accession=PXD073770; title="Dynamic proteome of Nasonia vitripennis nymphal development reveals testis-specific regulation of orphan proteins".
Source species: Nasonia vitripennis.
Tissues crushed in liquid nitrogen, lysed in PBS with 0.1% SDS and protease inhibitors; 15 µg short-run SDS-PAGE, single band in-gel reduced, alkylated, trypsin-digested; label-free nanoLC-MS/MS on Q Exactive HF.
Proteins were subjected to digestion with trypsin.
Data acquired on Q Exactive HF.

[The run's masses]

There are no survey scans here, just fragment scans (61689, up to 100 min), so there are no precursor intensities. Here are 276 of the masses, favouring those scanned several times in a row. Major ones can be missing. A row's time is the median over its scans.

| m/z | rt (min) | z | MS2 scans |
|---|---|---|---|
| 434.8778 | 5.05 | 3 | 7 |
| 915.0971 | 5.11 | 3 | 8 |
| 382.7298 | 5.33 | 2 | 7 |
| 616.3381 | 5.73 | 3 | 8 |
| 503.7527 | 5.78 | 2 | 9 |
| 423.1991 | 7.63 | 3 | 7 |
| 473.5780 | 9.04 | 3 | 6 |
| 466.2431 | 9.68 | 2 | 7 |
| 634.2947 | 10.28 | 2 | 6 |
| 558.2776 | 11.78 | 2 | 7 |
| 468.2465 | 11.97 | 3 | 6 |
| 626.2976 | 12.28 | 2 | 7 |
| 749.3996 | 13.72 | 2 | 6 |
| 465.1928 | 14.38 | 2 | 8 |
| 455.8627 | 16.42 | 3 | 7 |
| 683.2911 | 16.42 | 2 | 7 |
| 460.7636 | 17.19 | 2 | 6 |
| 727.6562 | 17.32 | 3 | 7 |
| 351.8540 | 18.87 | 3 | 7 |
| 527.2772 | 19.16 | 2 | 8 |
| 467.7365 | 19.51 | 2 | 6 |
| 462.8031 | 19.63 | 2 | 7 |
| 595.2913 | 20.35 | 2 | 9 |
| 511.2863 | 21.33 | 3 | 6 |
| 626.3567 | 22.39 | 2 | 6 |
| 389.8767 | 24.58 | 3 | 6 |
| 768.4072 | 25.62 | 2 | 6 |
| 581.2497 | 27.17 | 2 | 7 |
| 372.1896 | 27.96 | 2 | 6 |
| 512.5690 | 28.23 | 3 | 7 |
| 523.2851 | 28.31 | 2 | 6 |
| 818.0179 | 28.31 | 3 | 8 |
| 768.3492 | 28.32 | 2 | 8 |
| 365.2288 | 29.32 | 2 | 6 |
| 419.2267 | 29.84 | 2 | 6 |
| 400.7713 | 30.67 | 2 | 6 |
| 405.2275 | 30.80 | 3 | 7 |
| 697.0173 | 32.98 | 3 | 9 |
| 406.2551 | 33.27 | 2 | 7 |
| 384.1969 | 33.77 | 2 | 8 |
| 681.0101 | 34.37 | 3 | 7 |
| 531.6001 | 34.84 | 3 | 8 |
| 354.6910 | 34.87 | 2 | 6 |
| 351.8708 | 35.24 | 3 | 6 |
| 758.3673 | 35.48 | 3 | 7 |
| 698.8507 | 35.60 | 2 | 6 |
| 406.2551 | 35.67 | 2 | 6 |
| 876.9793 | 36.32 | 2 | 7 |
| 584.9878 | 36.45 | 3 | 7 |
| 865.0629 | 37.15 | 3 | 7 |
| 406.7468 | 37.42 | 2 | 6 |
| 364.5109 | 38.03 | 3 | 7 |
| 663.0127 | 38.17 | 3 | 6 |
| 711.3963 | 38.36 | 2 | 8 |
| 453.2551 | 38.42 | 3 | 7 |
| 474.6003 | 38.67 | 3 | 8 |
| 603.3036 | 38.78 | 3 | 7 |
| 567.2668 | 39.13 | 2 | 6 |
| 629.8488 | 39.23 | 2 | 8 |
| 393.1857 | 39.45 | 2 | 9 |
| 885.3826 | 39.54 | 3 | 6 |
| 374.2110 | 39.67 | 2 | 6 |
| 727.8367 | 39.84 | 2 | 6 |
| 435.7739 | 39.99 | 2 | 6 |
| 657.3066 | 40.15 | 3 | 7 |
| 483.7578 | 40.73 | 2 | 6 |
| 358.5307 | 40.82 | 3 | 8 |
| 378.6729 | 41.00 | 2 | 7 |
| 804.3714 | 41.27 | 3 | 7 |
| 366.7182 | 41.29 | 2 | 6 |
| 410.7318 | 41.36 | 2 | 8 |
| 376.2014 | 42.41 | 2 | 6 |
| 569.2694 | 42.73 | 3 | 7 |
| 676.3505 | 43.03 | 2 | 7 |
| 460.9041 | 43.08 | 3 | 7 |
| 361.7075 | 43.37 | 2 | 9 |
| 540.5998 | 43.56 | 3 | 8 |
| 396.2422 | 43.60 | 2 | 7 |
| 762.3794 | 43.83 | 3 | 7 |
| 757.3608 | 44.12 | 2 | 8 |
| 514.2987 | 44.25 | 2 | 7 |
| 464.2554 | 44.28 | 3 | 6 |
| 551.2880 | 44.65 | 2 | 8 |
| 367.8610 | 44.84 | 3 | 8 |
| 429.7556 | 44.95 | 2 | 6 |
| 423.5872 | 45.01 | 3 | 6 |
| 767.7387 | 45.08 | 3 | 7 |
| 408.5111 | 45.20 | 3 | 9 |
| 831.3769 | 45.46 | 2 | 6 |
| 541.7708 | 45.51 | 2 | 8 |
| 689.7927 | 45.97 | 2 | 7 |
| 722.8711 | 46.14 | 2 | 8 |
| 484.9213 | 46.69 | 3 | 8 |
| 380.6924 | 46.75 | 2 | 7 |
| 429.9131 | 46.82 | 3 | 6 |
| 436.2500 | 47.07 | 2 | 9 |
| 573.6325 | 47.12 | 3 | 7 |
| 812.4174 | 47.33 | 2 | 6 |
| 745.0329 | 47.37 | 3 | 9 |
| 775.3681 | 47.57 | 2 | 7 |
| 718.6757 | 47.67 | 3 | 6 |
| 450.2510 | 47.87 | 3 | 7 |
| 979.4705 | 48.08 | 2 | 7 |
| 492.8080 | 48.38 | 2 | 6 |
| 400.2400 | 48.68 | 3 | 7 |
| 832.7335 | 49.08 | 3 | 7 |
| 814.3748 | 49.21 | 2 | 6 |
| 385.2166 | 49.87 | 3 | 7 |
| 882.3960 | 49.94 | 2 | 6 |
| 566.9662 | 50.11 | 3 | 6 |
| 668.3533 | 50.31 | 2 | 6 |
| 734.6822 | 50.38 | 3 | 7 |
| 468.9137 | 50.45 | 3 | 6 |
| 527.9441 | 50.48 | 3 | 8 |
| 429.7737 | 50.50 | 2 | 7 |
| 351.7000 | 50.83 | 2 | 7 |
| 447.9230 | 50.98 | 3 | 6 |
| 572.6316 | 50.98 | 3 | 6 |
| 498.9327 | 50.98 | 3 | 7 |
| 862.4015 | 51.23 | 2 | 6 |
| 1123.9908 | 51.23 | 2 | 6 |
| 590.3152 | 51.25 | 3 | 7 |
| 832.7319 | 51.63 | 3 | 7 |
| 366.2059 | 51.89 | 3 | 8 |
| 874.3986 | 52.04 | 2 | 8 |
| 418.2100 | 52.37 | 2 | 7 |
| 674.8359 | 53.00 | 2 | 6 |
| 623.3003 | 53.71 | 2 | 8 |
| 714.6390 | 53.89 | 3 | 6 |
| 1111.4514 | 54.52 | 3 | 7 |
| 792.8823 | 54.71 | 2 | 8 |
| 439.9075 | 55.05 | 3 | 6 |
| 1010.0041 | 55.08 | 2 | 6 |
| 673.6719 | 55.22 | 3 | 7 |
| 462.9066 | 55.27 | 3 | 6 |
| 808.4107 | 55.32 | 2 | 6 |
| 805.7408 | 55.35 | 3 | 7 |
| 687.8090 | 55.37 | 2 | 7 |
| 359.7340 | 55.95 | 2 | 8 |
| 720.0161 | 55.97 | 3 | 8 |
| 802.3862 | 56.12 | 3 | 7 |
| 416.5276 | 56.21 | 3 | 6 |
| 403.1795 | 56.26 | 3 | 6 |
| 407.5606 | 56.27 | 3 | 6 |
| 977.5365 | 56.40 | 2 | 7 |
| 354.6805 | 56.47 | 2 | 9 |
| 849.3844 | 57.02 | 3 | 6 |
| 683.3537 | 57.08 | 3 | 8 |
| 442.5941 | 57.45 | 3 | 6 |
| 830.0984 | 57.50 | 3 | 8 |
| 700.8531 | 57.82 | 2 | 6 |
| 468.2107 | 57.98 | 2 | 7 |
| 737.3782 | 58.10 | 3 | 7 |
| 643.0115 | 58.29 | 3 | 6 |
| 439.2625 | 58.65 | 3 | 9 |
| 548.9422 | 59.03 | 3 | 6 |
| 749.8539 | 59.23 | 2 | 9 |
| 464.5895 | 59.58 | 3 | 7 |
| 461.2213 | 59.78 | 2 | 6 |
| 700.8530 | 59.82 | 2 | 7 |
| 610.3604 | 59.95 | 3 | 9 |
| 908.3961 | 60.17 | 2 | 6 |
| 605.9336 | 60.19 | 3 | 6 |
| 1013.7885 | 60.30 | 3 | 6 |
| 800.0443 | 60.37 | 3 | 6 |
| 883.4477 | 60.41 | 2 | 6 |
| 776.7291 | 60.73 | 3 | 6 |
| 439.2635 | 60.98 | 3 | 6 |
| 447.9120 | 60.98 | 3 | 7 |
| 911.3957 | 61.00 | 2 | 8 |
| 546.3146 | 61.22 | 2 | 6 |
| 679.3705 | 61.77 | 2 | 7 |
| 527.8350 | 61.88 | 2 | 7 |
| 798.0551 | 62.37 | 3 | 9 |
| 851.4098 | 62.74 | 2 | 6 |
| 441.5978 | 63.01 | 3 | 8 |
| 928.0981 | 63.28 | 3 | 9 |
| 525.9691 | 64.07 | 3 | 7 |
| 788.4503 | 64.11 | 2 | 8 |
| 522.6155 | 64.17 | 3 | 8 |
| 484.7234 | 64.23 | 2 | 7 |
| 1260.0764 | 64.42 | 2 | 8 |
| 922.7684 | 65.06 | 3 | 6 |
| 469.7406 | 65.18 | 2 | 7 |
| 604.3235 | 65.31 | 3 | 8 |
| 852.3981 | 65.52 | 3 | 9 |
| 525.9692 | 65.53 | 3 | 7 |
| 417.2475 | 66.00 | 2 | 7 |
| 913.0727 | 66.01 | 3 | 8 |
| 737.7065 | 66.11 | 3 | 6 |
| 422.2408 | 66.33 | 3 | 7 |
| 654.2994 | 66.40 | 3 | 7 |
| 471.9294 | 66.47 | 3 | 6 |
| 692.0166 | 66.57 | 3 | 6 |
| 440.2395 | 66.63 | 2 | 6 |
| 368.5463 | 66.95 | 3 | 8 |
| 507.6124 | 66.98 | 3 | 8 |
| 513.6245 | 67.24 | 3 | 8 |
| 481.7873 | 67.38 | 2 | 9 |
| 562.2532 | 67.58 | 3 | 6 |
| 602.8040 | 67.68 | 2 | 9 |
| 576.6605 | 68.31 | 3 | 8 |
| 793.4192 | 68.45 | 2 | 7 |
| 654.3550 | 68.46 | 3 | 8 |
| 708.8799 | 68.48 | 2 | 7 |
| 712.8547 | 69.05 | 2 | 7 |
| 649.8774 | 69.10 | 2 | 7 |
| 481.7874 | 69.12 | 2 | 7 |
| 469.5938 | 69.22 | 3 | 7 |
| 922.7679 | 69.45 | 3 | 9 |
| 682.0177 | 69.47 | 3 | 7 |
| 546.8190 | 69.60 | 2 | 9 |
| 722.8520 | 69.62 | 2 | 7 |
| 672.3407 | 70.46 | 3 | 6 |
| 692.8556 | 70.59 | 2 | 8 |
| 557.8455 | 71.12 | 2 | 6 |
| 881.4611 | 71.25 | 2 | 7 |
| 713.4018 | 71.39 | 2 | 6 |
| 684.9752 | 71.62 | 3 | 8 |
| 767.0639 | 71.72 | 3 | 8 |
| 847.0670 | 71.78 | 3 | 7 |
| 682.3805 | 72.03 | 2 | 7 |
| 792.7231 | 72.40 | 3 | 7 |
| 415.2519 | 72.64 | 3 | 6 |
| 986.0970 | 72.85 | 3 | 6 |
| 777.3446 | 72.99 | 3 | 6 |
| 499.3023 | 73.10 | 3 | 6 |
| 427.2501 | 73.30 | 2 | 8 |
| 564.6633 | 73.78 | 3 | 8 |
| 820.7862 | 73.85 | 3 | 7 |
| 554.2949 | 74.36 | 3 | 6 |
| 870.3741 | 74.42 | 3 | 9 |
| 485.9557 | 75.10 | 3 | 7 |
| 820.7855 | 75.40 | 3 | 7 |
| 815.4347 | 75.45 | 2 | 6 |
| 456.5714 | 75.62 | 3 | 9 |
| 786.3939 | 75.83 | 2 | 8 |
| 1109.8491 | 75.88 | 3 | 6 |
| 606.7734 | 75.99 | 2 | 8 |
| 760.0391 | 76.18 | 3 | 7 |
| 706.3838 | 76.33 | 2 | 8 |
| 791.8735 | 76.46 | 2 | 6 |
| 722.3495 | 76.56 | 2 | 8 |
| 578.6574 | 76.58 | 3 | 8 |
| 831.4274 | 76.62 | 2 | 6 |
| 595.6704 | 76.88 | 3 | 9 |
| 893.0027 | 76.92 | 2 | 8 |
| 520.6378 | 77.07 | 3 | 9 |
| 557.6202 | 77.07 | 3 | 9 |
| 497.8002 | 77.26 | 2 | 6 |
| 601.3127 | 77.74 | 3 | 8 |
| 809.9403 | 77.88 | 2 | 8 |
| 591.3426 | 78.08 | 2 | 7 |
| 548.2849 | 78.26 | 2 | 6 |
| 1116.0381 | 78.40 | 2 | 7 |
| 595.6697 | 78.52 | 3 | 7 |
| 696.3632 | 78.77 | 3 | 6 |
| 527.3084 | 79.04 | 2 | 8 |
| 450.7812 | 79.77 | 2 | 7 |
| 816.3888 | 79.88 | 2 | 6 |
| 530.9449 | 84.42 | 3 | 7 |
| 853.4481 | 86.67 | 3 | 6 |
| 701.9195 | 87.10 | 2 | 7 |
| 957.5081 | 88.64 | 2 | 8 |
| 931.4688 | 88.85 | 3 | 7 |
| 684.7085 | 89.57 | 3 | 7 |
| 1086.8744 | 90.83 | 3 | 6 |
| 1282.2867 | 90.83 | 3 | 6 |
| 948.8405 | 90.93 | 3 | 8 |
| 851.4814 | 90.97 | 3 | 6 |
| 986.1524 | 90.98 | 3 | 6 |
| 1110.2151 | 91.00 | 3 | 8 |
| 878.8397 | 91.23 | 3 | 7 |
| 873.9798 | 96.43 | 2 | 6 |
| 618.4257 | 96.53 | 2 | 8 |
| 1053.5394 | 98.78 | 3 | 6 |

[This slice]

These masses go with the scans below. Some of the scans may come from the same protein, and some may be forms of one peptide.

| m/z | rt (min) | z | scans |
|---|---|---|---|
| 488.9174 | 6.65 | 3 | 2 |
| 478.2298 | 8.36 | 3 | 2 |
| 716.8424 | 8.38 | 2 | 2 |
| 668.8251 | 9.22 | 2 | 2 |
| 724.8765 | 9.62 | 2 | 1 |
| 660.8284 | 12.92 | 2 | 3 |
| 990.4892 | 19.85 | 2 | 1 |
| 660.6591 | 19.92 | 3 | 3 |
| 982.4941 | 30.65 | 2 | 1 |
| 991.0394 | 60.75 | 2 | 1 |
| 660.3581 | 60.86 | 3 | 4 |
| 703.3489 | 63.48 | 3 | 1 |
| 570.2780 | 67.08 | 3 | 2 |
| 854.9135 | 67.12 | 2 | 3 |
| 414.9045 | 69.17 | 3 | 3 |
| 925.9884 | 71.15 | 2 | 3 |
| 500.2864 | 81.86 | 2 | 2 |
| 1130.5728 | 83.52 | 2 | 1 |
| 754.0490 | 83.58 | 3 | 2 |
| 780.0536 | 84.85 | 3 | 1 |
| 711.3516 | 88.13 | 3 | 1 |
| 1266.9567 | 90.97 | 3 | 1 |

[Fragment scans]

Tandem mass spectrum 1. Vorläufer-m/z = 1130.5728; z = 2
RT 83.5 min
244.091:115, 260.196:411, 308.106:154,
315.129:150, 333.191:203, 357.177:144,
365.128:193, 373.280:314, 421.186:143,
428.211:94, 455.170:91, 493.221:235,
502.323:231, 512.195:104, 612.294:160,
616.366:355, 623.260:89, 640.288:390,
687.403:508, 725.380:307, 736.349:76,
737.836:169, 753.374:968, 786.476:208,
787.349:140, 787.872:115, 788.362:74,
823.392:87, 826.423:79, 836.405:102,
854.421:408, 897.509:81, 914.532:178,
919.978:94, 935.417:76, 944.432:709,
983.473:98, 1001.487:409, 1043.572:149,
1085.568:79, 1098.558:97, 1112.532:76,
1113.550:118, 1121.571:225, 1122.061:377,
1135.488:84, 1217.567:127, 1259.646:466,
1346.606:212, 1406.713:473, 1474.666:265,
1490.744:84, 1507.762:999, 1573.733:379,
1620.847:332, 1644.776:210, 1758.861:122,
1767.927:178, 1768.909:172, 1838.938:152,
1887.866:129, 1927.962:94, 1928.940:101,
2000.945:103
Assignments:
- internal-NE, 244.091
- y2, 260.196
- internal-FC(cam), 308.106
- internal-ANE, 315.129
- b3, 333.191
- internal-EQV, 357.177
- internal-GFC(cam), 365.128
- y3, 373.280
- internal-EQVA, 428.211
- b4, 493.221
- y4, 502.323
- internal-GFC(cam)F, 512.195
- a5, 612.294
- y5, 616.366
- b5-NH3, 623.260
- b5, 640.288
- y6, 687.403
- a6, 725.380
- b6-NH3, 736.349
- b12++, 737.836
- b6, 753.374
- y7, 786.476
- a7, 826.423
- b7-H2O, 836.405
- b7, 854.421
- y8-NH3, 897.509
- y8, 914.532
- b16++, 944.432
- b8-H2O, 983.473
- b8, 1001.487
- y9, 1043.572
- b9-H2O, 1112.532
- precursor-H2O++, 1121.571
- precursor-NH3++, 1122.061
- b10, 1217.567
- y11, 1259.646
- b11, 1346.606
- y12, 1406.713
- b12, 1474.666
- y13-NH3, 1490.744
- y13, 1507.762
- b13, 1573.733
- y14, 1620.847
- b14, 1644.776
- y15, 1767.927
- b16, 1887.866
- b17, 2000.945
Interpretation: KGFC(cam)FITFESEQVANELLK
Conf.: secure

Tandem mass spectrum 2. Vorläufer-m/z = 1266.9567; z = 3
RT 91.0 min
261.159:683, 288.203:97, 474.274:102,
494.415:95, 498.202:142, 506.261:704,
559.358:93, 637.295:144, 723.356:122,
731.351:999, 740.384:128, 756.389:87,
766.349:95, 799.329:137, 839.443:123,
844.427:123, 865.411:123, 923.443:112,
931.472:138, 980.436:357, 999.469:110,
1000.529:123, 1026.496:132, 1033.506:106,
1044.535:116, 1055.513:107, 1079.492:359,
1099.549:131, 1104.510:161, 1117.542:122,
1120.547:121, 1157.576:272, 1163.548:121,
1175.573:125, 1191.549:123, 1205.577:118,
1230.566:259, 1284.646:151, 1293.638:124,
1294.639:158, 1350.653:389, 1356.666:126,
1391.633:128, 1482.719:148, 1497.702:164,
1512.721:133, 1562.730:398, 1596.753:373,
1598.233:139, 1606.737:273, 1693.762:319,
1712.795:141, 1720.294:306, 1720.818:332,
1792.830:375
Assignments:
- b2, 261.159
- b5, 474.274
- y4, 506.261
- y5, 637.295
- y6, 766.349
- y7, 865.411
- y8, 980.436
- y9, 1079.492
- y20++, 1175.573
- y11, 1293.638
- y11 isotope, 1294.639
- y12, 1350.653
- y24++, 1391.633
- y13, 1497.702
- y26++, 1512.721
- b15, 1562.730
- y28-NH3++, 1598.233
- y28++, 1606.737
- y31++, 1720.294
Interpretation: IFVGGLSTELSDDDIKTFFSQ(deam)FGTIVDVEMPFDK
Conf.: favoured
Could also be: IFVGGLSTELSDDDIKTFFSQFGTIVDVEMPFDK selected as M+1 (outside chance)
Either deamidation, or the instrument picked a heavier isotope.

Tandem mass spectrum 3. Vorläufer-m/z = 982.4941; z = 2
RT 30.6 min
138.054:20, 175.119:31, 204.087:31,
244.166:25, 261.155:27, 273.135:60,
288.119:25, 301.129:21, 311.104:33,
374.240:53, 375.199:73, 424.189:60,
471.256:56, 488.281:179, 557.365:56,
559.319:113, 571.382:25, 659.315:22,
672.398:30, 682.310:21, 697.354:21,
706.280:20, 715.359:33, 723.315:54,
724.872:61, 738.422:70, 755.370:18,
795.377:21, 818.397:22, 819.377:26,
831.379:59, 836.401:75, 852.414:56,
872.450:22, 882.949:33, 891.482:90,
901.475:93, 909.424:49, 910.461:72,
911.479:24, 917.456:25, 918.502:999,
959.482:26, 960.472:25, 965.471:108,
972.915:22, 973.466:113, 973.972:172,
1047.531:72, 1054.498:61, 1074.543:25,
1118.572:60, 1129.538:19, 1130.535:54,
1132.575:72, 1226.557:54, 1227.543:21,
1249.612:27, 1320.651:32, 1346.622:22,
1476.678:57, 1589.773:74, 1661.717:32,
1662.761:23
Assignments:
- y2, 261.155
- b3, 288.119
- y3, 375.199
- y4-NH3, 471.256
- y4, 488.281
- b13++, 682.310
- b7-H2O, 697.354
- b7, 715.359
- y13++, 724.872
- y6, 738.422
- b15++, 795.377
- b16++, 852.414
- b17++, 909.424
- y8, 910.461
- b9, 917.456
- precursor-H2O++, 973.466
- precursor-NH3++, 973.972
- y9, 1047.531
- b10, 1054.498
- y10, 1118.572
- b12, 1226.557
- y11, 1249.612
- y12, 1320.651
- b14, 1476.678
- b15, 1589.773
Interpretation: AESLDKAMAHGDHIINNK
Conf.: probable

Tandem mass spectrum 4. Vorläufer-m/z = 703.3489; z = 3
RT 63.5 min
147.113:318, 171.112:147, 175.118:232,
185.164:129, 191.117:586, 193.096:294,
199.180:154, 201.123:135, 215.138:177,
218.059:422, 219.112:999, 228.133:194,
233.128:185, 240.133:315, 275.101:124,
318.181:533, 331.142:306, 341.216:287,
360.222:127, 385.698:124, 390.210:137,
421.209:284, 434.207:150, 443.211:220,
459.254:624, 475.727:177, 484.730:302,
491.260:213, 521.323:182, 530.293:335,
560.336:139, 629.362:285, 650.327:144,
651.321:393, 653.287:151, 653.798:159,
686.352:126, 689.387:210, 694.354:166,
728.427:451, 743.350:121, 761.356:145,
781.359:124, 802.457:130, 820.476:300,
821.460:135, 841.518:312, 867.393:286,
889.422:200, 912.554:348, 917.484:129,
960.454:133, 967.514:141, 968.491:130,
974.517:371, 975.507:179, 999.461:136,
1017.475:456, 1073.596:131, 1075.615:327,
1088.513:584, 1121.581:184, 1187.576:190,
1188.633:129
Assignments:
- y1, 147.113
- b3-H2O++, 191.117
- a2, 215.138
- y3, 360.222
- b7-H2O++, 434.207
- b7++, 443.211
- y8++, 459.254
- b8-H2O++, 484.730
- y5, 560.336
- b5, 651.321
- b11++, 653.287
- y6, 689.387
- b6-NH3, 781.359
- y7, 802.457
- b7-H2O, 867.393
- y8, 917.484
- y9, 974.517
- y10, 1121.581
Interpretation: ELRDHFSTFGDIESINVK selected as M+1
Conf.: probable

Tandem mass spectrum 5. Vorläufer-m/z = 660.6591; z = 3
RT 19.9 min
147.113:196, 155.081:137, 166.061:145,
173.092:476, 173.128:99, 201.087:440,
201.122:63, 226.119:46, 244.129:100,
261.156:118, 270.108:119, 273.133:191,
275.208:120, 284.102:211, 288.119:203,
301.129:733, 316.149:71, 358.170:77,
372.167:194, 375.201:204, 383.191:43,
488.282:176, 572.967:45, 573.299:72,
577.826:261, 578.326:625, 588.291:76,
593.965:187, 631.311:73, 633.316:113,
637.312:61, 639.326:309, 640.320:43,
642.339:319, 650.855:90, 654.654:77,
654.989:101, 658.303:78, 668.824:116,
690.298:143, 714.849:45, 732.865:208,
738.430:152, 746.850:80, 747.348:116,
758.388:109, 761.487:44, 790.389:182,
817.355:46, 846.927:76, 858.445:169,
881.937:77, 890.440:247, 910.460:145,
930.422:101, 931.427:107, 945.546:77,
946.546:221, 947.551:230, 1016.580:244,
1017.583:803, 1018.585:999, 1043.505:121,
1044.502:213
Relative to scan 3, the neutral mass is about 15.98 Da heavier. Shared peaks include that scan's b3, y2, y3, y4, y6 and y8. Moved by the same mass, divided by the ion's charge: scan 3's b13++ to 690.298, y13++ to 732.865.
Assignments:
- y1, 147.113
- a2, 173.092
- b2, 201.087
- y2-NH3, 244.129
- y2, 261.156
- b3-H2O, 270.108
- b3, 288.119
- internal-SLD, 316.149
- y3-NH3, 358.170
- y3, 375.201
- b4-H2O, 383.191
- y4, 488.282
- y16+++, 593.965
- y11++, 633.316
- precursor-CH4SO+++, 639.326
- precursor-H2O+++, 654.654
- precursor-NH3+++, 654.989
- y12++, 668.824
- b13++, 690.298
- y13++, 732.865
- y6, 738.430
- b14++, 746.850
- b14++ isotope, 747.348
- y14-CH4SO++, 758.388
- y14++, 790.389
- y15++, 846.927
- y16-CH4SO++, 858.445
- y16-NH3++, 881.937
- y16++, 890.440
- y8, 910.460
Interpretation: AESLDKAM(ox)AHGDHIINNK
Conf.: secure

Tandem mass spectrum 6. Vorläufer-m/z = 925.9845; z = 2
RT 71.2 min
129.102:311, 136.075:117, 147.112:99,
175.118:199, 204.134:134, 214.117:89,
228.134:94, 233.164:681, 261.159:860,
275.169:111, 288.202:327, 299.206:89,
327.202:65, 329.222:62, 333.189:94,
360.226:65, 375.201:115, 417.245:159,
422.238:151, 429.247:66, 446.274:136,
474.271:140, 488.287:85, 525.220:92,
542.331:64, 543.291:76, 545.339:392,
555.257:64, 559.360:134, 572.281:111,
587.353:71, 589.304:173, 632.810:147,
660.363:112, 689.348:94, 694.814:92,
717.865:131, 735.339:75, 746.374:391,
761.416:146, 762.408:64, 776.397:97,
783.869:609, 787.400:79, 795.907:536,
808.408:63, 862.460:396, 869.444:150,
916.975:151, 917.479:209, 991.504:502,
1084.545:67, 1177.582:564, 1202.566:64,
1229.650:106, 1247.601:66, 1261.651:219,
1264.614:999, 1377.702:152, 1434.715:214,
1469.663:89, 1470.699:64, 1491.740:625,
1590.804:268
Assignments:
- y1, 175.118
- internal-VGG, 214.117
- internal-GGL, 228.134
- a2, 233.164
- b2, 261.159
- y2, 288.202
- internal-VGGL, 327.202
- b3, 360.226
- b4, 417.245
- a5, 446.274
- b5, 474.271
- y4, 545.339
- a6, 559.360
- b6, 587.353
- y10++, 632.810
- y5, 660.363
- y11++, 689.348
- b13++, 717.865
- y13++, 746.374
- y6, 761.416
- y14-NH3++, 787.400
- y14++, 795.907
- y7, 862.460
- y15++, 869.444
- precursor-H2O++, 916.975
- precursor-NH3++, 917.479
- y8, 991.504
- y9, 1177.582
- y10, 1264.614
- y11, 1377.702
- b13, 1434.715
- y13, 1491.740
- y14, 1590.804
Interpretation: LFVGGLSWETTDKELR
Conf.: secure

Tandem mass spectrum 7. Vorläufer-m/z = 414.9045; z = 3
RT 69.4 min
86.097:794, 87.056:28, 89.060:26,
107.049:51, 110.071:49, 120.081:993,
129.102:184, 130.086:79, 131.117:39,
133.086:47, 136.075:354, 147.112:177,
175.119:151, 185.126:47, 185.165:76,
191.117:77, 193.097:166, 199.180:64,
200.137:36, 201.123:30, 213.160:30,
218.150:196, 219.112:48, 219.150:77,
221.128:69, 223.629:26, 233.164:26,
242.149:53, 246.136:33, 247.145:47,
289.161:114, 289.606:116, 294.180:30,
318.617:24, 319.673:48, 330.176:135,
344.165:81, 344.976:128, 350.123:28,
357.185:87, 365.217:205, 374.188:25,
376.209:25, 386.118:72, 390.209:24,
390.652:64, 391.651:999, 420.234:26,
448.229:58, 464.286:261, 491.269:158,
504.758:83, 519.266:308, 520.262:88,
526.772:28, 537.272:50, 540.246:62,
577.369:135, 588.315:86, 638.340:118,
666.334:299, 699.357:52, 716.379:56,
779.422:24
Assignments:
- imm L/I, 86.097
- imm F, 120.081
- y1-H2O, 129.102
- y1-NH3, 130.086
- y1, 147.112
- internal-IV-CO, 185.165
- internal-FA-CO, 191.117
- y2-H2O, 200.137
- y2-NH3, 201.123
- internal-IV, 213.160
- y2, 218.150
- internal-FA, 219.112
- internal-VF-CO, 219.150
- internal-VF, 247.145
- y3, 365.217
- b7++, 390.209
- a4, 420.234
- b4, 448.229
- y4, 464.286
- a5, 491.269
- b5, 519.266
- y5, 577.369
- a6, 638.340
- b6, 666.334
- b7, 779.422
Interpretation: SRGFAFIVFAK
Conf.: secure

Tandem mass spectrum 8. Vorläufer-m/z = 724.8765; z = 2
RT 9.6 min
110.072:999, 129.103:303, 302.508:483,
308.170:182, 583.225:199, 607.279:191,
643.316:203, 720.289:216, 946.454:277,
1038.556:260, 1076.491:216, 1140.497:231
Assignments:
- imm H, 110.072
- y1-H2O, 129.103
- b6, 583.225
- b12-NH3++, 643.316
- b7, 720.289
- b9, 946.454
- y9, 1038.556
Interpretation: AMAHGDHIINNKK
Conf.: probable

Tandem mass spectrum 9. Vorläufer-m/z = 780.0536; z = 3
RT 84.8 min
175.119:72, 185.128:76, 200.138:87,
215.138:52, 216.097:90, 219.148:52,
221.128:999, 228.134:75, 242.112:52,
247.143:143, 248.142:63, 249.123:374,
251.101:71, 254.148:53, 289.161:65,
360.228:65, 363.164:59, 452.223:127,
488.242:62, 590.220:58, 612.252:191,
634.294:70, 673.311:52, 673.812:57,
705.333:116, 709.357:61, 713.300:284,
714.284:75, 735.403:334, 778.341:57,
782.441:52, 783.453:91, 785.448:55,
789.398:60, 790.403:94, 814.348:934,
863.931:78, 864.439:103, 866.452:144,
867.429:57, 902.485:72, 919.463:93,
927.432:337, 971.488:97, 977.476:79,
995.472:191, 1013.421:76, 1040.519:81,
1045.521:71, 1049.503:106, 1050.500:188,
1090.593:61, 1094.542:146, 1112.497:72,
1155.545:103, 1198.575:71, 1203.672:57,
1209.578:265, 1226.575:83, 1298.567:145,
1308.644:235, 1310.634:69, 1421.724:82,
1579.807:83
Assignments:
- internal-TI, 215.138
- internal-SQ, 216.097
- a2, 221.128
- b2, 249.123
- internal-FSQ, 363.164
- y6, 735.403
- y14++, 790.403
- y15++, 863.931
- y15++ isotope, 864.439
- y7, 866.452
- y16-NH3++, 919.463
- y17++, 971.488
- y8-H2O, 977.476
- y8, 995.472
- b18++, 1045.521
- y9, 1094.542
- y10, 1209.578
- b11-NH3, 1226.575
- y11, 1308.644
- y12, 1421.724
- y14, 1579.807
Interpretation: TFFSQFGTIVDVEMPFDKTK selected as M+1
Conf.: secure

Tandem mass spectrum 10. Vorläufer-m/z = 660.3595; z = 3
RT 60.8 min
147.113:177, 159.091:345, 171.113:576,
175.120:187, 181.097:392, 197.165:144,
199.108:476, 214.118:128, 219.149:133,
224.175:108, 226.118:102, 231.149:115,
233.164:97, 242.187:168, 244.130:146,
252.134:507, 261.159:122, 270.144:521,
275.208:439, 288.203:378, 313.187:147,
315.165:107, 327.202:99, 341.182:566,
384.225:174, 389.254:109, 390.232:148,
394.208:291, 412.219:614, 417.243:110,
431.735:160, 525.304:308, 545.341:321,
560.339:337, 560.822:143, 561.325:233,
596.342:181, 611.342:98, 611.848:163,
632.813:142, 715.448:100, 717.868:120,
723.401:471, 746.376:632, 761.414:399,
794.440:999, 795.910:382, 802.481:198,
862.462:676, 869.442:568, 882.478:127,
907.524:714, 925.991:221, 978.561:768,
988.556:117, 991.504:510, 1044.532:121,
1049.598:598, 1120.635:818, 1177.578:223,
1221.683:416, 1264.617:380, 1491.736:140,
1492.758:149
Relative to scan 6, this peptide measures about 128.10 Da heavier. Recurring here: that scan's y8, y9, y10, y10++, y13, y13++, y14++ and y15++. Shifted by that mass: that scan's b2 to 389.254 (b3 here), b4 to 545.341 (b5 here), b6 to 715.448 (b7 here).
Assignments:
- imm W, 159.091
- y1, 175.120
- internal-VGG, 214.118
- b2-H2O, 224.175
- b2, 242.187
- y2, 288.203
- internal-GGLS, 315.165
- internal-VGGL, 327.202
- b3, 389.254
- y3, 417.243
- y7++, 431.735
- b5, 545.341
- y10++, 632.813
- b7, 715.448
- b13++, 717.868
- y13++, 746.376
- y6, 761.414
- y14++, 795.910
- b8, 802.481
- y7, 862.462
- y15++, 869.442
- y16++, 925.991
- b9, 988.556
- y8, 991.504
- y9, 1177.578
- y10, 1264.617
- y13, 1491.736
Interpretation: KLFVGGLSWETTDKELR
Conf.: secure

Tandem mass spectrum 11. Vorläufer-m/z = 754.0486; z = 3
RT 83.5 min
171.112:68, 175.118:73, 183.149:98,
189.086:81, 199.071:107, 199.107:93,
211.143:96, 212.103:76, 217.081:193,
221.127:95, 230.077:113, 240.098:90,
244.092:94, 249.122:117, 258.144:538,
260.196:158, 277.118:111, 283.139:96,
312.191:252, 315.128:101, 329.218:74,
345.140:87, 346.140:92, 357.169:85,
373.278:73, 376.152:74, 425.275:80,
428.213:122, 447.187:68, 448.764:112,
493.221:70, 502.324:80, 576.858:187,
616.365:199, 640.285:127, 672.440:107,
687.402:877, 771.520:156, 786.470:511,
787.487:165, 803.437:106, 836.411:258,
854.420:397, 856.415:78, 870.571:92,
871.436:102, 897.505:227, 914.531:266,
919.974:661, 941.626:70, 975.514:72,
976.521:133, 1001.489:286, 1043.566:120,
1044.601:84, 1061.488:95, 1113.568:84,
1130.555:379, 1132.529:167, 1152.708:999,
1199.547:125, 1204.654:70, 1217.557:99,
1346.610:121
The same neutral mass as scan 1, in a different charge state and at about the same time. Recurring here: scan 1's y2, y3, y4, y5, y6, y7, y8 and y9.
Assignments:
- internal-VA, 171.112
- internal-ES-CO, 189.086
- internal-ES-H2O, 199.071
- internal-ES, 217.081
- internal-TF-CO, 221.127
- internal-NE, 244.092
- internal-TF, 249.122
- y2, 260.196
- internal-FE, 277.118
- internal-ANE, 315.128
- internal-SEQ, 345.140
- y3, 373.278
- internal-EQVA, 428.213
- y8-H2O++, 448.764
- b4, 493.221
- y4, 502.324
- y5, 616.365
- b5, 640.285
- y6, 687.402
- y7, 786.470
- b7-H2O, 836.411
- b7, 854.420
- y8-NH3, 897.505
- y8, 914.531
- b8, 1001.489
- y9, 1043.566
- y10-NH3, 1113.568
- b9, 1130.555
- b10-H2O, 1199.547
- b10, 1217.557
- b11, 1346.610
Interpretation: KGFC(cam)FITFESEQVANELLK
Conf.: secure
Likely interfering peptide: SGLVPNAVVLVATIR/2 at m/z 754.96, with y1 175.118, b3 258.144, y6 672.440, y8 870.571, y11 1152.708

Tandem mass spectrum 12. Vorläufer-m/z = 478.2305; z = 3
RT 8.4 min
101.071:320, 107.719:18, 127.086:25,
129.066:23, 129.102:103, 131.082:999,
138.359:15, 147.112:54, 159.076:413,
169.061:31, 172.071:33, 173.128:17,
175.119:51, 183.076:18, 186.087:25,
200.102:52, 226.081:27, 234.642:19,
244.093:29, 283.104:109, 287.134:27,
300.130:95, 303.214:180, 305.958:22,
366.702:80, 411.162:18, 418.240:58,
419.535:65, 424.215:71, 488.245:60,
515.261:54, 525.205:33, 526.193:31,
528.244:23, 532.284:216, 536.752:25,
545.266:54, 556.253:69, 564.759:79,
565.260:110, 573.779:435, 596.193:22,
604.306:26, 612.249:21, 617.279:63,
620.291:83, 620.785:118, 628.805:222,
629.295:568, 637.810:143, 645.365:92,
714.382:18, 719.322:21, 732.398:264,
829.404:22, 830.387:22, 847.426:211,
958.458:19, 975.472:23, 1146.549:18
Assignments:
- imm Q, 101.071
- y1-H2O, 129.102
- a2, 131.082
- y1, 147.112
- b2, 159.076
- internal-GN, 172.071
- internal-QG, 186.087
- internal-AQ, 200.102
- internal-QD, 244.093
- b3, 287.134
- internal-QGN, 300.130
- y2, 303.214
- y6++, 366.702
- y3, 418.240
- y7++, 424.215
- y8++, 488.245
- y4-NH3, 515.261
- y4, 532.284
- y9-NH3++, 536.752
- y9++, 545.266
- y10-NH3++, 565.260
- y10++, 573.779
- y11-H2O++, 628.805
- y11-NH3++, 629.295
- y11++, 637.810
- y5, 645.365
- y6-H2O, 714.382
- y6, 732.398
- y7, 847.426
- y8-NH3, 958.458
- y10, 1146.549
Interpretation: SAQGNQDSLNDRK
Conf.: secure

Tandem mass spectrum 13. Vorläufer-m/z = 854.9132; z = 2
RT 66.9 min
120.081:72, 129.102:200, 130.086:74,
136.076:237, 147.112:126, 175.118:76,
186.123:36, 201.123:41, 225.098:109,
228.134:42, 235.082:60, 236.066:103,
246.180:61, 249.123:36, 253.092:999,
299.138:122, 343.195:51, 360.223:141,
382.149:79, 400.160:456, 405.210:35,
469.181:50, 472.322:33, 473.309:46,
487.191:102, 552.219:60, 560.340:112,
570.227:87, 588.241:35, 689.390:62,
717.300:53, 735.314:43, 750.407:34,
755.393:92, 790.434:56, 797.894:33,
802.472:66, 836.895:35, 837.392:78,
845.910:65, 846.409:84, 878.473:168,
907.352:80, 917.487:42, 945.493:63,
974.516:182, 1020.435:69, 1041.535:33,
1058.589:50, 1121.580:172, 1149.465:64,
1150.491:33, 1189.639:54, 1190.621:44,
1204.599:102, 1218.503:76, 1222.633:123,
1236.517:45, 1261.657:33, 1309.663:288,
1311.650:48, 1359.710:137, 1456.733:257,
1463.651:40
Assignments:
- imm F, 120.081
- y1-H2O, 129.102
- y1-NH3, 130.086
- y1, 147.112
- internal-SI, 201.123
- a2, 225.098
- internal-IN, 228.134
- b2-H2O, 235.082
- y2, 246.180
- internal-TF, 249.123
- b2, 253.092
- y3-NH3, 343.195
- y3, 360.223
- b3-H2O, 382.149
- b3, 400.160
- b4-H2O, 469.181
- y4, 473.309
- b4, 487.191
- y5, 560.340
- b5-H2O, 570.227
- b5, 588.241
- y6, 689.390
- b6-H2O, 717.300
- b6, 735.314
- y7, 802.472
- precursor-H2O++, 845.910
- precursor-NH3++, 846.409
- b8, 907.352
- y8, 917.487
- y9, 974.516
- b9, 1020.435
- y10, 1121.580
- b11-H2O, 1218.503
- y11, 1222.633
- b11, 1236.517
- y12, 1309.663
- y13, 1456.733
- b13, 1463.651
Interpretation: DHFSTFGDIESINVK
Conf.: secure

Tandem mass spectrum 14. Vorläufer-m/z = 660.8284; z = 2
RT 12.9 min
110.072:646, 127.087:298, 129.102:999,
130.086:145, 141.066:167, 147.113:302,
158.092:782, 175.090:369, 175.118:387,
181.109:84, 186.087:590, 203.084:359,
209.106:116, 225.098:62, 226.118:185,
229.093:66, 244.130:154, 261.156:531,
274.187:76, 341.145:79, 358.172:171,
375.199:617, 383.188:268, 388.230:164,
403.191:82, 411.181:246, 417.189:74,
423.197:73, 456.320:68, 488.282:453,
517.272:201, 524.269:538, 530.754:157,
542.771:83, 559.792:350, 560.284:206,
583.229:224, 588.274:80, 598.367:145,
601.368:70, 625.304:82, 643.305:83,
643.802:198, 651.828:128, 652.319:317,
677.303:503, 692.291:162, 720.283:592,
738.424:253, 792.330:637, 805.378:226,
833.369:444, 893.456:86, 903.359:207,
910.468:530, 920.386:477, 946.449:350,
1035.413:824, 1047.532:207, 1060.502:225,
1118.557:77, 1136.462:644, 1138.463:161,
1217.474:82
Compared with scan 8, the neutral mass is about 128.10 Da lighter. Recurring here: scan 8's b6, b7 and b9. Moved by the same mass: that scan's y9 to 910.468 (y8 here).
Assignments:
- imm H, 110.072
- y1-H2O, 129.102
- y1-NH3, 130.086
- y1, 147.113
- a2, 175.090
- b2, 203.084
- internal-NN, 229.093
- y2-NH3, 244.130
- y2, 261.156
- y3-NH3, 358.172
- y3, 375.199
- a4, 383.188
- b4, 411.181
- b8++, 417.189
- internal-GDHI, 423.197
- y4, 488.282
- y9++, 524.269
- b10++, 530.754
- y10++, 559.792
- b6, 583.229
- y5, 601.368
- y11++, 625.304
- precursor-H2O++, 651.828
- precursor-NH3++, 652.319
- a7, 692.291
- b7, 720.283
- y6, 738.424
- a8, 805.378
- b8, 833.369
- y8-NH3, 893.456
- y8, 910.468
- b9, 946.449
- y9, 1047.532
- b10, 1060.502
- y10, 1118.557
Interpretation: AMAHGDHIINNK
Conf.: secure

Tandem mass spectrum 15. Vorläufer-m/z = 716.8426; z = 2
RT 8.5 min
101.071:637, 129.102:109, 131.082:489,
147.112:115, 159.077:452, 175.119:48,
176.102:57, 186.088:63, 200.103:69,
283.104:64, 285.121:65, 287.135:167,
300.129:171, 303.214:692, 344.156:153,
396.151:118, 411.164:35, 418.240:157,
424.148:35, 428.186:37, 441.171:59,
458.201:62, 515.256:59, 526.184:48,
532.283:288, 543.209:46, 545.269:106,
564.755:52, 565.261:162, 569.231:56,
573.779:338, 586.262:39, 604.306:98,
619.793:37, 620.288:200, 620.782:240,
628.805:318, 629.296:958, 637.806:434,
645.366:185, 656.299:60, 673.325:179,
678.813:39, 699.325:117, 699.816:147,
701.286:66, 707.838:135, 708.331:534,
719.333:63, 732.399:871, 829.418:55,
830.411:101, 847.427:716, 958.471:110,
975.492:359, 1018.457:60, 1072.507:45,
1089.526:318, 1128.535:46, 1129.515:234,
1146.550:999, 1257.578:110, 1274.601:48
Same neutral mass as scan 12, in a different charge state and at about the same time. Recurring here: that scan's y4, y5, y6, y7, y9++, y10, y10++ and y11++.
Assignments:
- imm Q, 101.071
- y1-H2O, 129.102
- a2, 131.082
- y1, 147.112
- b2, 159.077
- internal-QG, 186.088
- internal-AQ, 200.103
- b3, 287.135
- internal-QGN, 300.129
- y2, 303.214
- b4, 344.156
- y3, 418.240
- internal-QGNQ, 428.186
- b5-NH3, 441.171
- b5, 458.201
- y4-NH3, 515.256
- y4, 532.283
- y9++, 545.269
- y10-NH3++, 565.261
- b6-NH3, 569.231
- y10++, 573.779
- b6, 586.262
- y11-H2O++, 628.805
- y11-NH3++, 629.296
- y11++, 637.806
- y5, 645.366
- y12++, 673.325
- b7, 701.286
- precursor-H2O++, 707.838
- precursor-NH3++, 708.331
- y6, 732.399
- y7-H2O, 829.418
- y7, 847.427
- y8, 975.492
- y9-NH3, 1072.507
- y9, 1089.526
- y10-H2O, 1128.535
- y10-NH3, 1129.515
- y10, 1146.550
- y11-NH3, 1257.578
- y11, 1274.601
Interpretation: SAQGNQDSLNDRK
Conf.: secure

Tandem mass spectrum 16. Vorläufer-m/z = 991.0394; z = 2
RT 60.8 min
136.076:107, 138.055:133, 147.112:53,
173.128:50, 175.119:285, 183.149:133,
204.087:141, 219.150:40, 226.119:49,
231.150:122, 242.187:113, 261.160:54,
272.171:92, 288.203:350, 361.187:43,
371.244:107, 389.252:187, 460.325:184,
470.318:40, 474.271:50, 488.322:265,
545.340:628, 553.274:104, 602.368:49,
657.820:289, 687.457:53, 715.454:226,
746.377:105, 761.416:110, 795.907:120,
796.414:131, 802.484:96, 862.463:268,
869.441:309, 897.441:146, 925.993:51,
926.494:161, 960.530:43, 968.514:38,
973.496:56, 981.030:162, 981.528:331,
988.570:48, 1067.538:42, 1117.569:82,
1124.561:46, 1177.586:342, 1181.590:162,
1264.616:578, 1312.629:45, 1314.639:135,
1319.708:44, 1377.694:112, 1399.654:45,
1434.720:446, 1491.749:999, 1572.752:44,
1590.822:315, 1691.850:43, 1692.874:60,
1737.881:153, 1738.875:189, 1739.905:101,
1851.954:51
Assignments:
- y1, 175.119
- b2, 242.187
- internal-LF, 261.160
- y2, 288.203
- internal-FVGG, 361.187
- b3-H2O, 371.244
- b3, 389.252
- a4, 460.325
- b4-H2O, 470.318
- b4, 488.322
- b5, 545.340
- b6, 602.368
- a7, 687.457
- b7, 715.454
- y13++, 746.377
- y6, 761.416
- y14++, 795.907
- y14++ isotope, 796.414
- b8, 802.484
- y7, 862.463
- y15++, 869.441
- y16++, 925.993
- y16++ isotope, 926.494
- y8-H2O, 973.496
- precursor-H2O++, 981.030
- precursor-NH3++, 981.528
- b9, 988.570
- y9, 1177.586
- y10, 1264.616
- b12, 1319.708
- y11, 1377.694
- b13, 1434.720
- y13, 1491.749
- y14, 1590.822
- b15, 1691.850
- y15, 1737.881
- y15 isotope, 1738.875
Interpretation: KLFVGGLSWETTDKELR selected as M+2
Conf.: secure

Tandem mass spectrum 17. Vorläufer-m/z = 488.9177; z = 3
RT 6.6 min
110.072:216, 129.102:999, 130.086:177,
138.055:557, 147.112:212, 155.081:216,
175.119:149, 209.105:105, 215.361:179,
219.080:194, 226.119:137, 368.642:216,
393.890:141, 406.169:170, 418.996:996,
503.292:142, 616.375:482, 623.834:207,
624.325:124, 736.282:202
Assignments:
- imm H, 110.072
- y1-H2O, 129.102
- y1-NH3, 130.086
- y1, 147.112
- b2-CH4SO, 155.081
- b2, 219.080
- b3-CH4SO, 226.119
- b7++, 368.642
- y4, 503.292
- y5, 616.375
- y11++, 623.834
- b7, 736.282
Interpretation: AM(ox)AHGDHIINNKK
Conf.: probable

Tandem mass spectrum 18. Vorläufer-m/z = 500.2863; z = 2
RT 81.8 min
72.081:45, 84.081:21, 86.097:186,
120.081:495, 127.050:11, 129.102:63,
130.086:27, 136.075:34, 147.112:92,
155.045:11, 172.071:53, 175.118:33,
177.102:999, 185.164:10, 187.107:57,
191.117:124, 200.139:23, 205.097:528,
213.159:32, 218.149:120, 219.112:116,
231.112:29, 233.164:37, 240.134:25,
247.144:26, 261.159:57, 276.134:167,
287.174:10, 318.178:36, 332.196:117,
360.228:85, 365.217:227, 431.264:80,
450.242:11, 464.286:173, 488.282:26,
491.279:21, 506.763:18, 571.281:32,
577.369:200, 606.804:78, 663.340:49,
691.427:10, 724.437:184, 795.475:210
Against scan 7, the neutral mass is about 243.13 Da lighter. Shared peaks include that scan's y1, y2, y3, y4 and y5. Shifted by that mass: that scan's b4 to 205.097 (b2 here), b5 to 276.134 (b3 here).
Assignments:
- imm V, 72.081
- imm K-NH3, 84.081
- imm L/I, 86.097
- imm F, 120.081
- y1-H2O, 129.102
- y1-NH3, 130.086
- y1, 147.112
- a2, 177.102
- internal-IV-CO, 185.164
- internal-FA-CO, 191.117
- y2-H2O, 200.139
- b2, 205.097
- internal-IV, 213.159
- y2, 218.149
- internal-FA, 219.112
- internal-FI-CO, 233.164
- internal-VF, 247.144
- internal-FI, 261.159
- b3, 276.134
- internal-VFA, 318.178
- internal-AFI, 332.196
- internal-FIV, 360.228
- y3, 365.217
- internal-AFIV, 431.264
- y4, 464.286
- precursor-H2O++, 491.279
- y5, 577.369
- y6, 724.437
- y7, 795.475
Interpretation: GFAFIVFAK
Conf.: secure

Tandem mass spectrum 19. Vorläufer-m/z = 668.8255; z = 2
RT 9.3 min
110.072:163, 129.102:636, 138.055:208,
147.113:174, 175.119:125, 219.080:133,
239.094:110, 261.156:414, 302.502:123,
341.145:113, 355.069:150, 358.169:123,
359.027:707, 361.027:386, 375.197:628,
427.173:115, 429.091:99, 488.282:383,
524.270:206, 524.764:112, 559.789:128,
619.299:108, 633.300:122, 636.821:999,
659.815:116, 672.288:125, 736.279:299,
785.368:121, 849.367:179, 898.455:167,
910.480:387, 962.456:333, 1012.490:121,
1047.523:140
Against scan 14, this peptide measures about 15.99 Da heavier. The peaks in common include that scan's y1, y2, y3, y4, y8, y9, y9++ and y10++. Shifted by that mass: that scan's b2 to 219.080, b4 to 427.173, b7 to 736.279, b8 to 849.367, b9 to 962.456.
Assignments:
- imm H, 110.072
- y1-H2O, 129.102
- y1, 147.113
- b2, 219.080
- y2, 261.156
- y3-NH3, 358.169
- y3, 375.197
- b4, 427.173
- y4, 488.282
- y9++, 524.270
- y10++, 559.789
- y11++, 633.300
- precursor-CH4SO++, 636.821
- precursor-H2O++, 659.815
- b7-CH4SO, 672.288
- b7, 736.279
- b8-CH4SO, 785.368
- b8, 849.367
- b9-CH4SO, 898.455
- y8, 910.480
- b9, 962.456
- b10-CH4SO, 1012.490
- y9, 1047.523
Interpretation: AM(ox)AHGDHIINNK
Conf.: secure

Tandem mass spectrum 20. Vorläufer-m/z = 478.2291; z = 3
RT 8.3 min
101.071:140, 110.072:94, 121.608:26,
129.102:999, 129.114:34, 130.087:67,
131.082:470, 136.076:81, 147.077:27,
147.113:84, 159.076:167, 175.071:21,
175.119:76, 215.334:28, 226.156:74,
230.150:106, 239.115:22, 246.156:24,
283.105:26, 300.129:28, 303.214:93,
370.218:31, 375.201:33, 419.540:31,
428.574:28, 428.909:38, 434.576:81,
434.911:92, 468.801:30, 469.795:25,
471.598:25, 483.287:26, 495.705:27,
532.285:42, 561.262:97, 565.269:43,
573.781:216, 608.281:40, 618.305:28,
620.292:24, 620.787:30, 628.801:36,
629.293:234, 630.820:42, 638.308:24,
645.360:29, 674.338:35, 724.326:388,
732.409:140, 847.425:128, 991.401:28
The same precursor as scan 12 and at about the same time. Recurring here: scan 12's b2, y1, y2, y4, y5, y6, y7 and y10++.
Assignments:
- imm Q, 101.071
- y1-H2O, 129.102
- imm R, 129.114
- y1-NH3, 130.087
- a2, 131.082
- y1, 147.113
- b2, 159.076
- internal-QGN, 300.129
- y2, 303.214
- y4, 532.285
- y10-NH3++, 565.269
- y10++, 573.781
- y11-H2O++, 628.801
- y11-NH3++, 629.293
- y5, 645.360
- y6, 732.409
- y7, 847.425
Interpretation: SAQGNQDSLNDRK
Conf.: secure

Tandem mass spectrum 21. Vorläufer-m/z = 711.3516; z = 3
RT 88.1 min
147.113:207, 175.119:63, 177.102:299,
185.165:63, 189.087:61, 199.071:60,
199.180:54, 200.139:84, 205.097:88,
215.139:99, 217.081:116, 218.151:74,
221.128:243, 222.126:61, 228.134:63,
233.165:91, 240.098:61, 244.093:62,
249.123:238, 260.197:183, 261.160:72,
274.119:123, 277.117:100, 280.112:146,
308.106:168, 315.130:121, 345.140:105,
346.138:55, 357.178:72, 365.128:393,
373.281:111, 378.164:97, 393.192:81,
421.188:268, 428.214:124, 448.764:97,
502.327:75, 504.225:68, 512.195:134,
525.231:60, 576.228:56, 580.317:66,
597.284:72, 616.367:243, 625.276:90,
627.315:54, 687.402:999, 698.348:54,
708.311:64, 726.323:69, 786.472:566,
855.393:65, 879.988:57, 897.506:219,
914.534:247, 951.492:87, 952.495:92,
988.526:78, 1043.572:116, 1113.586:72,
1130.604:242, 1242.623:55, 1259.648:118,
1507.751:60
Against scan 11, the neutral mass is about 128.09 Da lighter. Shared peaks include scan 11's y2, y3, y4, y5, y6, y7, y8 and y9. Shifted by that mass: that scan's b4 to 365.128 (b3 here), b5 to 512.195 (b4 here), b7 to 726.323 (b6 here).
Assignments:
- y1, 147.113
- a2, 177.102
- internal-ES-CO, 189.087
- internal-ES-H2O, 199.071
- internal-QV-CO, 200.139
- b2, 205.097
- internal-IT, 215.139
- internal-ES, 217.081
- internal-TF-CO, 221.128
- internal-QV, 228.134
- internal-FI-CO, 233.165
- internal-NE, 244.093
- internal-TF, 249.123
- y2, 260.197
- internal-FI, 261.160
- internal-FE, 277.117
- internal-FC(cam)-CO, 280.112
- internal-FC(cam), 308.106
- internal-ANE, 315.130
- internal-SEQ, 345.140
- internal-EQV, 357.178
- b3, 365.128
- y3, 373.281
- internal-TFE, 378.164
- internal-C(cam)FI, 421.188
- internal-EQVA, 428.214
- y8-H2O++, 448.764
- y4, 502.327
- b4, 512.195
- a5, 597.284
- y5, 616.367
- b5, 625.276
- y6, 687.402
- b6-H2O, 708.311
- b6, 726.323
- y7, 786.472
- b7-H2O, 855.393
- y8-NH3, 897.506
- y8, 914.534
- y9, 1043.572
- y10-NH3, 1113.586
- y10, 1130.604
- y11-NH3, 1242.623
- y11, 1259.648
- y13, 1507.751
Interpretation: GFC(cam)FITFESEQVANELLK
Conf.: secure

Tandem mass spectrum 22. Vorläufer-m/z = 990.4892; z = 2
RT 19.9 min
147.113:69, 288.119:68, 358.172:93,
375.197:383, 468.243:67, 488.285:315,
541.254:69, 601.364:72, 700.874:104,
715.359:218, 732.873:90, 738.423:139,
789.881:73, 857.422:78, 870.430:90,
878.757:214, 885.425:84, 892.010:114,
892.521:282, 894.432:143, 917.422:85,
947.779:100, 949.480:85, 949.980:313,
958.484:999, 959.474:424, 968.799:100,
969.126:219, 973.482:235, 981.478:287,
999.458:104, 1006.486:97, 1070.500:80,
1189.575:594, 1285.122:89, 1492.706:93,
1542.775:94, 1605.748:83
Same neutral mass as scan 5, at another charge and at about the same time. The peaks in common include that scan's b3, y1, y3, y4, y6 and y13++.
Assignments:
- y1, 147.113
- b3, 288.119
- y3-NH3, 358.172
- y3, 375.197
- y4, 488.285
- y5, 601.364
- y13-CH4SO++, 700.874
- b7, 715.359
- y13++, 732.873
- y6, 738.423
- b17++, 917.422
- precursor-CH4SO++, 958.484
- precursor-H2O++, 981.478
- b10, 1070.500
- b14, 1492.706
- b15, 1605.748
Interpretation: AESLDKAM(ox)AHGDHIINNK
Conf.: probable

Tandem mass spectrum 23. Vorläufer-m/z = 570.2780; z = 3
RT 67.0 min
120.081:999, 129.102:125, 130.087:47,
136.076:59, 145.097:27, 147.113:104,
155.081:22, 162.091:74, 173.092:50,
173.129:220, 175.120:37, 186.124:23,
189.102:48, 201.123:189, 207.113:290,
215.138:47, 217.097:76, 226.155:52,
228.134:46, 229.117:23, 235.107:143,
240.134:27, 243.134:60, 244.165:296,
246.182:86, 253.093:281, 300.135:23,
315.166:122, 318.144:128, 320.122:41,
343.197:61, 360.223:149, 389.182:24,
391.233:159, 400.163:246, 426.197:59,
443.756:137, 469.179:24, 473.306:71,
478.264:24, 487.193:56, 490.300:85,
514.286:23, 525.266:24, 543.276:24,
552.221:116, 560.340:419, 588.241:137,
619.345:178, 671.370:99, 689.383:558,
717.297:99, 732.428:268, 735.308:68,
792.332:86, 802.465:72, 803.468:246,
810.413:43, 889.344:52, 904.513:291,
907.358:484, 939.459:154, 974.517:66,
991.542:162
The same neutral mass as scan 13, in a different charge state and at about the same time. Recurring here: scan 13's y1, y2, y3, y4, y5, y6, y7 and y9.
Assignments:
- imm F, 120.081
- y1-H2O, 129.102
- y1-NH3, 130.087
- y1, 147.113
- internal-SI-CO, 173.129
- internal-SI, 201.123
- internal-FS-CO, 207.113
- internal-IE-CO, 215.138
- internal-FS-H2O, 217.097
- internal-IN, 228.134
- internal-DI, 229.117
- internal-FS, 235.107
- internal-IE, 243.134
- y2, 246.182
- b2, 253.093
- internal-SIN, 315.166
- internal-FGD, 320.122
- y3-NH3, 343.197
- y3, 360.223
- b3, 400.163
- b4-H2O, 469.179
- y4, 473.306
- b4, 487.193
- y5, 560.340
- b5, 588.241
- y6-H2O, 671.370
- y6, 689.383
- b6-H2O, 717.297
- b6, 735.308
- b7, 792.332
- y7, 802.465
- b8-H2O, 889.344
- b8, 907.358
- y9, 974.517
Interpretation: DHFSTFGDIESINVK
Conf.: secure

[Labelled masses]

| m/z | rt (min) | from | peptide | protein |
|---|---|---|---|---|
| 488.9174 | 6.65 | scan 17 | AM(ox)AHGDHIINNKK | RRM domain-containing protein (A0A7M7LRB5) |
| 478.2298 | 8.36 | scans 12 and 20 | SAQGNQDSLNDRK | RRM domain-containing protein (A0A7M7LRB5) |
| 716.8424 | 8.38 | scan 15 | SAQGNQDSLNDRK | RRM domain-containing protein (A0A7M7LRB5) |
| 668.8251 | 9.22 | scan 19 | AM(ox)AHGDHIINNK | RRM domain-containing protein (A0A7M7LRB5) |
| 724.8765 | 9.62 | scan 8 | AMAHGDHIINNKK | RRM domain-containing protein (A0A7M7LRB5) |
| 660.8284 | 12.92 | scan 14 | AMAHGDHIINNK | RRM domain-containing protein (A0A7M7LRB5) |
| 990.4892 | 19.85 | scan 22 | AESLDKAM(ox)AHGDHIINNK | RRM domain-containing protein (A0A7M7LRB5) |
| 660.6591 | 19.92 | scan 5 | AESLDKAM(ox)AHGDHIINNK | RRM domain-containing protein (A0A7M7LRB5) |
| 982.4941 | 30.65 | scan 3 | AESLDKAMAHGDHIINNK | RRM domain-containing protein (A0A7M7LRB5) |
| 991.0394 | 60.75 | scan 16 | KLFVGGLSWETTDKELR selected as M+2 | RRM domain-containing protein (A0A7M7LRB5) |
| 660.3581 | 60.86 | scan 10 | KLFVGGLSWETTDKELR | RRM domain-containing protein (A0A7M7LRB5) |
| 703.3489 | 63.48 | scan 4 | ELRDHFSTFGDIESINVK selected as M+1 | RRM domain-containing protein (A0A7M7LRB5) |
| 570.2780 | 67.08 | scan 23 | DHFSTFGDIESINVK | RRM domain-containing protein (A0A7M7LRB5) |
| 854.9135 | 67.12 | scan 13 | DHFSTFGDIESINVK | RRM domain-containing protein (A0A7M7LRB5) |
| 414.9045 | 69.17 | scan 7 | SRGFAFIVFAK | RRM domain-containing protein (A0A7M7LRB5) |
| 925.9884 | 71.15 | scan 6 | LFVGGLSWETTDKELR | RRM domain-containing protein (A0A7M7LRB5) |
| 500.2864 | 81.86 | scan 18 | GFAFIVFAK | RRM domain-containing protein (A0A7M7LRB5) |
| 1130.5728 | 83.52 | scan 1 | KGFC(cam)FITFESEQVANELLK | RRM domain-containing protein (A0A7M7LRB5) |
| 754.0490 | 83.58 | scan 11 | KGFC(cam)FITFESEQVANELLK | RRM domain-containing protein (A0A7M7LRB5) |
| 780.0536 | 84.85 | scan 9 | TFFSQFGTIVDVEMPFDKTK selected as M+1 | RRM domain-containing protein (A0A7M7LRB5) |
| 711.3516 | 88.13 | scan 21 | GFC(cam)FITFESEQVANELLK | RRM domain-containing protein (A0A7M7LRB5) |
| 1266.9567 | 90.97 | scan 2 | IFVGGLSTELSDDDIKTFFSQ(deam)FGTIVDVEMPFDK (uncertain) | RRM domain-containing protein (A0A7M7LRB5) |

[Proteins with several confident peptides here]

- Scans 1, 2, 3, 4, 5, 6, 7, 8, 9, 10, 11, 12, 13, 14, 15, 16, 17, 18, 19, 20, 21, 22 and 23: 14 peptides of RRM domain-containing protein (100120768, A0A7M7LRB5). These scans cover residues 45-88, 96-125, 138-173 and 177-195 of its 358 residues.